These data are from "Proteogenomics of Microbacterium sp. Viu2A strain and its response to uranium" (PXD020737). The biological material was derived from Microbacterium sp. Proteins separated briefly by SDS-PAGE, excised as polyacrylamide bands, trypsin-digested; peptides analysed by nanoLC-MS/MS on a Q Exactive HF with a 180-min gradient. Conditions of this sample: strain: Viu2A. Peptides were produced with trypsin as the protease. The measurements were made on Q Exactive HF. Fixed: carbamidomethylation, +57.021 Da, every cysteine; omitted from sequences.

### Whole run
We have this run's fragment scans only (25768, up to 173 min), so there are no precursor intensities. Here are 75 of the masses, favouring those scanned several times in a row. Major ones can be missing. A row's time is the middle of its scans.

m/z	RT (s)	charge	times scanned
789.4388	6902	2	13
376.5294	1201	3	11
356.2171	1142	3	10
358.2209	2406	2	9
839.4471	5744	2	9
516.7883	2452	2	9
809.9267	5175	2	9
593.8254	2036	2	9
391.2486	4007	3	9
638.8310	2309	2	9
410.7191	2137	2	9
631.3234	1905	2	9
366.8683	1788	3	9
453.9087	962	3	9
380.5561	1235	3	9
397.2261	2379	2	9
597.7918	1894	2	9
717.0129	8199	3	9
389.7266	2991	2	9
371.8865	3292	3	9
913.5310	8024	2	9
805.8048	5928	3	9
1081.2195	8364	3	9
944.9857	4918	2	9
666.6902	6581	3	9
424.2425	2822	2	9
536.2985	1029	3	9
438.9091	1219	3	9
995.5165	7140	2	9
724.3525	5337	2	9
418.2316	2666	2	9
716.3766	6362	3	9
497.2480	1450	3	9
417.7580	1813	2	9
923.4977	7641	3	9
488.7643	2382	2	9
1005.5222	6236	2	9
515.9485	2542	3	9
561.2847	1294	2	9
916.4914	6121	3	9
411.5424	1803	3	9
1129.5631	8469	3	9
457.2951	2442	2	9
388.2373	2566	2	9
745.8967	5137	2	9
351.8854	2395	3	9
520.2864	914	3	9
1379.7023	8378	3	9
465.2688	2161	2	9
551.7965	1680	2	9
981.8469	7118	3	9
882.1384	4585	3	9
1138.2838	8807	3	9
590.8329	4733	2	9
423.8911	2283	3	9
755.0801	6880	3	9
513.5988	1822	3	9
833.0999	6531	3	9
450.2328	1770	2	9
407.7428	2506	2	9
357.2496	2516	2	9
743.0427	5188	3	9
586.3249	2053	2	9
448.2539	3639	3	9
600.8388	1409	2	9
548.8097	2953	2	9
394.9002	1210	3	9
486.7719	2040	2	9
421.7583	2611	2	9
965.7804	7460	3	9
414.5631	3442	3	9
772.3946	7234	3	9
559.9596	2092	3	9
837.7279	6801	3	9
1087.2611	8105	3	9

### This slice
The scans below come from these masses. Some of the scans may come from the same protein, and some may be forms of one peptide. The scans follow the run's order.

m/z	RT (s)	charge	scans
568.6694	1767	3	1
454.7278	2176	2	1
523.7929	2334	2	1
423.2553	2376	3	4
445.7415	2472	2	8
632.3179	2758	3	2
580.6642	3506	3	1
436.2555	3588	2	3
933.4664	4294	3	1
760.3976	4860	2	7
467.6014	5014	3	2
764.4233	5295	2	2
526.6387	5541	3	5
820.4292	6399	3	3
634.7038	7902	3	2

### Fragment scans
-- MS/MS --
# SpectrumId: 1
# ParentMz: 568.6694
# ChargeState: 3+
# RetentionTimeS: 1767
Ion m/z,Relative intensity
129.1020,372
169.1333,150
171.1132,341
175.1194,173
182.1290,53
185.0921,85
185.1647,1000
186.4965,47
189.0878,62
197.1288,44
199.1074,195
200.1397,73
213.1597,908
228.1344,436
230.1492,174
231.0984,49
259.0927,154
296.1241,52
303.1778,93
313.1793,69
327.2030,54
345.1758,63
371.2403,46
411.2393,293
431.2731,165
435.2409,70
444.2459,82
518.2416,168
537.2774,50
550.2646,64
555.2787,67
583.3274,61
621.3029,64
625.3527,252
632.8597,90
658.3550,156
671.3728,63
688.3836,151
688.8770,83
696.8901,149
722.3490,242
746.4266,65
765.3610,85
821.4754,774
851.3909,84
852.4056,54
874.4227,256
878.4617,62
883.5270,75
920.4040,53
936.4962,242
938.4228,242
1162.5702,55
Annotated peaks: 175.1194 y1 +R | 303.1778 y3 +GA | 431.2731 y4 +K | 625.3527 y6 +GH | 313.1793 y6^2+ | 821.4754 y8 +PV | 411.2393 y8^2+ | 936.4962 y9 +D | 583.3274 y11^2+ +TK | 632.8597 y12^2+ +V | 696.8901 y13^2+ +Q | 746.4266 y14^2+ +V | 213.1597 b2 +VL | 883.5270 b8 | 688.3836 y13-17^2+ | 185.1647 a2 | 169.1333 int(PV-28) | 197.1288 int(PV) | 200.1397 int(VQ-28) | 228.1344 int(VQ) | 230.1492 int(TK) | 327.2030 int(VQV) | 345.1758 int(TKD) | 444.2459 int(VTKD)
Sequence: VLVQVTKDPVGHKGAR
Posterior probability: 0.99
Source protein: Ribonuclease E (F6W70_09845, A0AAD3X5V5, Microbacterium maritypicum)
Likely interfering peptide: TPSETADLM(+15.99)R, 2+, precursor 568.77. Ions: 199.1074 b2 | 435.2409 y3 | 550.2646 y4 | 621.3029 y5 | 722.3490 y6 | 851.3909 y7 | 938.4228 y8

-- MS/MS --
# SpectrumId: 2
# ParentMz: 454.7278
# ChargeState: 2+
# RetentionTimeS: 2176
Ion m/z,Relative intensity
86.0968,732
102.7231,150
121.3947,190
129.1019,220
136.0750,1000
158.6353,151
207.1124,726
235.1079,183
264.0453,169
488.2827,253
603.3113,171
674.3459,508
Annotated peaks: 488.2827 y4 | 603.3113 y5 +D | 674.3459 y6 +A | 235.1079 b2 +AY | 207.1124 a2 | 86.0968 imm L/I | 136.0750 imm Y
Sequence: AYADALER
Posterior probability: 0.90
Source protein: DNA ligase (ligA1, A0A4Y4B5C3, Microbacterium maritypicum)

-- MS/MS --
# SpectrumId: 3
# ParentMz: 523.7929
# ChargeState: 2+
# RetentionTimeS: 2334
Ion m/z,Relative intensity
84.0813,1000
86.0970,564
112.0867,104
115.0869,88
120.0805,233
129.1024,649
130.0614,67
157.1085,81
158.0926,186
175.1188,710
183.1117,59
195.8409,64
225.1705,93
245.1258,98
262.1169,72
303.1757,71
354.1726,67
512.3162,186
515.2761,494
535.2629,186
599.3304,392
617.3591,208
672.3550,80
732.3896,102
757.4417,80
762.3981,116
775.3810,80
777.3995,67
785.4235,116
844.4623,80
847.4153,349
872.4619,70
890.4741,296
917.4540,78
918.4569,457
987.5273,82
Annotated peaks: 175.1188 y1 +R | 535.2629 y4 +CLS | 777.3995 y6 +IE | 890.4741 y7 +L | 512.3162 b4 | 672.3550 b5 +C | 785.4235 b6 +L | 872.4619 b7 +S | 157.1085 y1-18 | 158.0926 y1-17 | 245.1258 y2-17 | 757.4417 a6 | 844.4623 a7 | 515.2761 precursor-17^2+ | 86.0970 imm L/I | 112.0867 imm R-17
Sequence: RLIECLSR
Posterior probability: 0.99
Source protein: Ribonuclease E (F6W70_09845, A0AAD3X5V5, Microbacterium maritypicum)

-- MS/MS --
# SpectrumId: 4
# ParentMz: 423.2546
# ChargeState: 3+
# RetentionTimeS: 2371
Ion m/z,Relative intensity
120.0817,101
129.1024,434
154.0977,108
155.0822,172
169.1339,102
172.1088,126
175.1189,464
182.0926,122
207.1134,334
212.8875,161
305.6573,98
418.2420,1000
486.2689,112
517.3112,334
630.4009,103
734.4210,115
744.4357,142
Annotated peaks: 175.1189 y1 +R | 418.2420 y4 +GSV | 517.3112 y5 +V | 630.4009 y6 +L | 744.4357 y7 +N | 182.0926 b2-18 | 734.4210 b7-17 | 172.1088 a2
Sequence: QAPVKNLVGSVR
Posterior probability: 0.90
Source protein: phosphoserine transaminase (F6W70_04055, A0AAD3ZZJ2, Microbacterium maritypicum)

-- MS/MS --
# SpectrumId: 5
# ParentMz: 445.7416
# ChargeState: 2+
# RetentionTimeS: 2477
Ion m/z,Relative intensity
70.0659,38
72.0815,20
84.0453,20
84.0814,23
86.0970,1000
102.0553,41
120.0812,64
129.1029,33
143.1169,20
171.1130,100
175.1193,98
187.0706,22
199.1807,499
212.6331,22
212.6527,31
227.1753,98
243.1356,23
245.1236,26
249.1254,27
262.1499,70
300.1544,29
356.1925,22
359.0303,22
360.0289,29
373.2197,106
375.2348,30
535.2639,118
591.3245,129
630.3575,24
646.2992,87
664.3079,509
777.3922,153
Compared with scan 3, this peptide measures about 156.10 Da lighter. Recurring here: scan 3's y1, y4 and y6.
Annotated peaks: 175.1193 y1 +R | 262.1499 y2 +S | 375.2348 y3 +L | 535.2639 y4 +C | 664.3079 y5 +E | 777.3922 y6 +I | 227.1753 b2 +LI | 245.1236 y2-17 | 646.2992 y5-18 | 199.1807 a2 | 243.1356 int(IE) | 84.0453 imm E-18 | 86.0970 imm L/I | 102.0553 imm E
Sequence: LIECLSR
Posterior probability: 0.99
Source protein: Ribonuclease E (F6W70_09845, A0AAD3X5V5, Microbacterium maritypicum)

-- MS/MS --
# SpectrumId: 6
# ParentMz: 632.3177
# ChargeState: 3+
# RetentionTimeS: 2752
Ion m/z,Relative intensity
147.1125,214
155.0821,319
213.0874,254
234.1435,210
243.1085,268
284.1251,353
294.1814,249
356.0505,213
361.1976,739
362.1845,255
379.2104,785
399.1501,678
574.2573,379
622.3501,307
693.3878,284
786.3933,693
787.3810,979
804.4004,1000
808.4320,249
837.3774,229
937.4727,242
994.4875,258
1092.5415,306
Annotated peaks: 147.1125 y1 +K | 294.1814 y2 +F | 622.3501 y5 +AEK | 693.3878 y6 +A | 808.4320 y7 +D | 937.4727 y8 +E | 994.4875 y9 +G | 379.2104 b3 +QLH | 804.4004 b7 | 361.1976 b3-18 | 362.1845 b3-17 | 574.2573 b5-17 | 786.3933 b7-18 | 787.3810 b7-17 | 155.0821 int(PG) | 213.0874 int(PD) | 284.1251 int(PGE) | 399.1501 int(PGED)
Sequence: QLHPDVNPGEDAAEKFK
Posterior probability: 0.99
Source protein: Molecular chaperone DnaJ (dnaJ, A0ACD4BAN5, Microbacterium maritypicum)

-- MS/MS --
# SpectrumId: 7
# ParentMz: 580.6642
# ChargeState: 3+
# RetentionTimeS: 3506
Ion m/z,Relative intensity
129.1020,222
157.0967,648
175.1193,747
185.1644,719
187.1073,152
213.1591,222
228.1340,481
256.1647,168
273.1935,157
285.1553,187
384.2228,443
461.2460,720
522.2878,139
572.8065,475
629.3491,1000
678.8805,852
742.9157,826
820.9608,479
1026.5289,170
Annotated peaks: 175.1193 y1 +R | 461.2460 y4 +SAQ | 522.2878 y9^2+ | 572.8065 y10^2+ +T | 629.3491 y11^2+ +L | 678.8805 y12^2+ +V | 742.9157 y13^2+ +Q | 820.9608 y15^2+ +GV | 157.0967 b2 +VG | 256.1647 b3 +V | 384.2228 b4 +Q | 1026.5289 y9-17 | 129.1020 a2 | 185.1644 int(VL-28) | 213.1591 int(VL) | 228.1340 int(VQ) | 285.1553 int(GVQ)
Sequence: VGVQVLTPTRLDSAQR
Posterior probability: 0.99
Source protein: Molecular chaperone DnaJ (dnaJ, A0ACD4BAN5, Microbacterium maritypicum)

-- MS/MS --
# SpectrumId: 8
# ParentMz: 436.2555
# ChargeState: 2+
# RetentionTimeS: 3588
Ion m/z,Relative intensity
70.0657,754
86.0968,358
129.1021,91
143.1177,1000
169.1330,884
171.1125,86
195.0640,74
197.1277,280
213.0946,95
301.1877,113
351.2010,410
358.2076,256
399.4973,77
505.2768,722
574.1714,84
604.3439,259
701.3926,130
Annotated peaks: 301.1877 y3 +PGK | 358.2076 y4 +G | 505.2768 y5 +F | 604.3439 y6 +V | 701.3926 y7 +P | 351.2010 y7^2+ | 171.1125 b2 +GI | 129.1021 y1-18 | 143.1177 a2 | 169.1330 int(PV-28) | 197.1277 int(PV) | 70.0657 imm P | 86.0968 imm L/I
Sequence: GIPVFGPGK
Posterior probability: 0.99
Source protein: Phosphoribosylamine--glycine ligase (purD, A0A4Y4B4H3, Microbacterium maritypicum)

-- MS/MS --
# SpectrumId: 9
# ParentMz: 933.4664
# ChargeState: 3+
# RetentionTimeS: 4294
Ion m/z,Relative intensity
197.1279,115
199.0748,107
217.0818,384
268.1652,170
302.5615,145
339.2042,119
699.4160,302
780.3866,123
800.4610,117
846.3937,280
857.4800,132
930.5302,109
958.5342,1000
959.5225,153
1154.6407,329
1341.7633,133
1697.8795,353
Annotated peaks: 846.3937 y9 | 699.4160 b7 | 800.4610 b8 +T | 857.4800 b9 +G | 958.5342 b10 +T | 1154.6407 b12 +PV | 1697.8795 b17 | 217.0818 y2-18 | 930.5302 a10 | 197.1279 int(PV) | 268.1652 int(APV) | 339.2042 int(APVA)
Sequence: RVSTAALTGTPVSVNNEPSAPVAAADSES
Posterior probability: 0.90
Source protein: Ribonuclease E (F6W70_09845, A0AAD3X5V5, Microbacterium maritypicum)

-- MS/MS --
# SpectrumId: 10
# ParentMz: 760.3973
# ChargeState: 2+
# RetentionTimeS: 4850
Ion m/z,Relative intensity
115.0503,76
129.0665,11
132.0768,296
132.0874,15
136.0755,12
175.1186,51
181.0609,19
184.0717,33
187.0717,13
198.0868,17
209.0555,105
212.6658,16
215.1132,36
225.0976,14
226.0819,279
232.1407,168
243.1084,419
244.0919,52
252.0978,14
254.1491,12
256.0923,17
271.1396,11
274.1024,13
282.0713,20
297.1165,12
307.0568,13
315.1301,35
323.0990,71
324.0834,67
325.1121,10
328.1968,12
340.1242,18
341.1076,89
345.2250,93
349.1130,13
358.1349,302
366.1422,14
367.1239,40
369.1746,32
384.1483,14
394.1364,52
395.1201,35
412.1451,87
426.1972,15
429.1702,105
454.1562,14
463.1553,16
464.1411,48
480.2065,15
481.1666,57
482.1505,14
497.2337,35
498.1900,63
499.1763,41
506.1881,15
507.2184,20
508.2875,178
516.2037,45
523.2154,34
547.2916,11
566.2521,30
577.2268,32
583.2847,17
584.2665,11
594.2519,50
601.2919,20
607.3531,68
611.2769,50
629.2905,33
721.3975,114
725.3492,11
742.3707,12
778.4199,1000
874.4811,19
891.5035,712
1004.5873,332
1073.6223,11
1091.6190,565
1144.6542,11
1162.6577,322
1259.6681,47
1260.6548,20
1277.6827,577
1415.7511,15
Annotated peaks: 175.1186 y1 +R | 232.1407 y2 +G | 345.2250 y3 +L | 508.2875 y4 +Y | 607.3531 y5 +V | 721.3975 y6 +N | 778.4199 y7 +G | 891.5035 y8 +I | 1004.5873 y9 +L | 1091.6190 y10 +S | 1162.6577 y11 +A | 1277.6827 y12 +D | 243.1084 b2 +NQ | 358.1349 b3 +D | 429.1702 b4 +A | 516.2037 b5 +S | 629.2905 b6 +L | 742.3707 b7 +I | 328.1968 y3-17 | 874.4811 y8-17 | 1144.6542 y11-18 | 1259.6681 y12-18 | 1260.6548 y12-17 | 225.0976 b2-18 | 226.0819 b2-17 | 340.1242 b3-18 | 341.1076 b3-17 | 412.1451 b4-17 | 498.1900 b5-18 | 499.1763 b5-17 | 611.2769 b6-18 | 725.3492 b7-17 | 215.1132 a2 | 601.2919 a6 | 187.0717 int(DA) | 244.0919 int(QD) | 256.0923 int(DAS-18) | 271.1396 int(GNV) | 274.1024 int(DAS) | 315.1301 int(QDA) | 136.0755 imm Y
Sequence: NQDASLIGNVYLGR
Posterior probability: 0.99
Source protein: Ribonuclease E (F6W70_09845, A0AAD3X5V5, Microbacterium maritypicum)

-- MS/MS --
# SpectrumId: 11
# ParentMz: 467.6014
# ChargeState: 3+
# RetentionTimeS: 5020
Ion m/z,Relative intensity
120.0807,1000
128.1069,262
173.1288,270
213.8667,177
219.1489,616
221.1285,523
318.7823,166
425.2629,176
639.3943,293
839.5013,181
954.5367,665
Annotated peaks: 425.2629 y3 +HLR | 639.3943 y5 +TL | 839.5013 y7 +TV | 954.5367 y8 +D | 173.1288 a2 | 120.0807 imm F
Sequence: VTFVDTVTLHLR
Posterior probability: 0.90
Source protein: GTPase Obg (obgE, A0AAJ5VDY9, Microbacterium maritypicum)

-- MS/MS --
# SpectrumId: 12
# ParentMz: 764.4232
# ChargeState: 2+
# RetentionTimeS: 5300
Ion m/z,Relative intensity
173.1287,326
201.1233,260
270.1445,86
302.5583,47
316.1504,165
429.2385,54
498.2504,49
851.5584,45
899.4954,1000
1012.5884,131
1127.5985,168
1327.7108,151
Annotated peaks: 899.4954 y9 | 1012.5884 y10 +I | 1127.5985 y11 +D | 1327.7108 y13 +SL | 201.1233 b2 +TV | 429.2385 y4-17 | 270.1445 b3-18 | 498.2504 b5-18 | 173.1287 a2 | 316.1504 int(SLD)
Sequence: TVSLDIPAGVETGLR
Posterior probability: 0.90
Source protein: Molecular chaperone DnaJ (dnaJ, A0ACD4BAN5, Microbacterium maritypicum)

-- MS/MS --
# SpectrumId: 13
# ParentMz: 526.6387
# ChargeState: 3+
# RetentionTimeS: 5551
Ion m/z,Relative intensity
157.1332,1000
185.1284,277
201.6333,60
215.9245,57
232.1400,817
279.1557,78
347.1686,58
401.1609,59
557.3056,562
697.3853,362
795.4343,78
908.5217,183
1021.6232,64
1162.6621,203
Annotated peaks: 232.1400 y2 +GR | 347.1686 y3 +D | 557.3056 y5 +PI | 279.1557 y5^2+ | 697.3853 y12^2+ | 185.1284 b2 +AI | 795.4343 b7 | 908.5217 b8 +L | 157.1332 a2
Sequence: AIEIPRDLLPIDGR
Posterior probability: 0.90
Source protein: phosphoserine transaminase (F6W70_04055, A0AAD3ZZJ2, Microbacterium maritypicum)

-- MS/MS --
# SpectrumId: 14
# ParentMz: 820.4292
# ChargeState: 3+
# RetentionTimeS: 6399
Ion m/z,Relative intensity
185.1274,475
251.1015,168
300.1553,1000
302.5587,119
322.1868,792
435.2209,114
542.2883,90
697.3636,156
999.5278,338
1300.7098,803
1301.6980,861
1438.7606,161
Annotated peaks: 322.1868 y2 +FR | 1300.7098 y12 | 185.1274 b2 +IA | 300.1553 b3 +D | 697.3636 int(PFTTLH)
Sequence: IADYPFTTLHPNLGVVQVGDFR
Posterior probability: 0.60
Other candidates: something unlisted - 0.40
Source protein: GTPase Obg (obgE, A0AAJ5VDY9, Microbacterium maritypicum), if the peptide is right

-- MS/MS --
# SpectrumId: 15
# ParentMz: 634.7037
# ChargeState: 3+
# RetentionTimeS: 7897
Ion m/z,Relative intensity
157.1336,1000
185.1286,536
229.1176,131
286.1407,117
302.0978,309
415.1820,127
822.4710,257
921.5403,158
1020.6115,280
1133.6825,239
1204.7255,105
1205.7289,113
Annotated peaks: 822.4710 y7 | 921.5403 y8 +V | 1020.6115 y9 +V | 1133.6825 y10 +L | 1204.7255 y11 +A | 185.1286 b2 +AL | 157.1336 a2 | 229.1176 int(LD) | 286.1407 int(ADV) | 302.0978 int(DAD) | 415.1820 int(LDAD) | 1205.7289 y11 M+1
Sequence: ALLDADVALVVVKEFTAK
Posterior probability: 0.90
Source protein: Signal recognition particle protein (ffh, A0ACD4B1I5, Microbacterium maritypicum)

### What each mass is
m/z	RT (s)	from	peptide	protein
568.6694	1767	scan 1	VLVQVTKDPVGHKGAR	Ribonuclease E (A0AAD3X5V5)
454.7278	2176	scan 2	AYADALER	ligA1
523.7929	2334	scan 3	RLIECLSR	Ribonuclease E (A0AAD3X5V5)
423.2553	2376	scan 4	QAPVKNLVGSVR	phosphoserine transaminase (A0AAD3ZZJ2)
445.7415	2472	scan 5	LIECLSR	Ribonuclease E (A0AAD3X5V5)
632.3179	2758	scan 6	QLHPDVNPGEDAAEKFK	dnaJ
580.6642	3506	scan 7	VGVQVLTPTRLDSAQR	dnaJ
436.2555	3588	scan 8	GIPVFGPGK	purD
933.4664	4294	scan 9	RVSTAALTGTPVSVNNEPSAPVAAADSES	Ribonuclease E (A0AAD3X5V5)
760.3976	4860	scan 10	NQDASLIGNVYLGR	Ribonuclease E (A0AAD3X5V5)
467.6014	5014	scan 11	VTFVDTVTLHLR	obgE
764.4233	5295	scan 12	TVSLDIPAGVETGLR	dnaJ
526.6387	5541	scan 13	AIEIPRDLLPIDGR	phosphoserine transaminase (A0AAD3ZZJ2)
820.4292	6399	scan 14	IADYPFTTLHPNLGVVQVGDFR (uncertain)	obgE, if the peptide is right
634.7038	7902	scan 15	ALLDADVALVVVKEFTAK	ffh

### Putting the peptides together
- Scans 1, 3, 5, 9 and 10: 5 peptides of Ribonuclease E (F6W70_09845, A0AAD3X5V5, Microbacterium maritypicum). These scans cover residues 316-329, 381-396, 641-648 and 836-864 of its 864 residues.
- Scans 4 and 13: 2 peptides of phosphoserine transaminase (F6W70_04055, A0AAD3ZZJ2, Microbacterium maritypicum). These scans cover residues 2-15 and 45-56 of its 370 residues.
- Scans 6, 7 and 12: 3 peptides of Molecular chaperone DnaJ (dnaJ, A0ACD4BAN5, Microbacterium maritypicum). These scans cover residues 29-45, 209-223 and 321-336 of its 371 residues.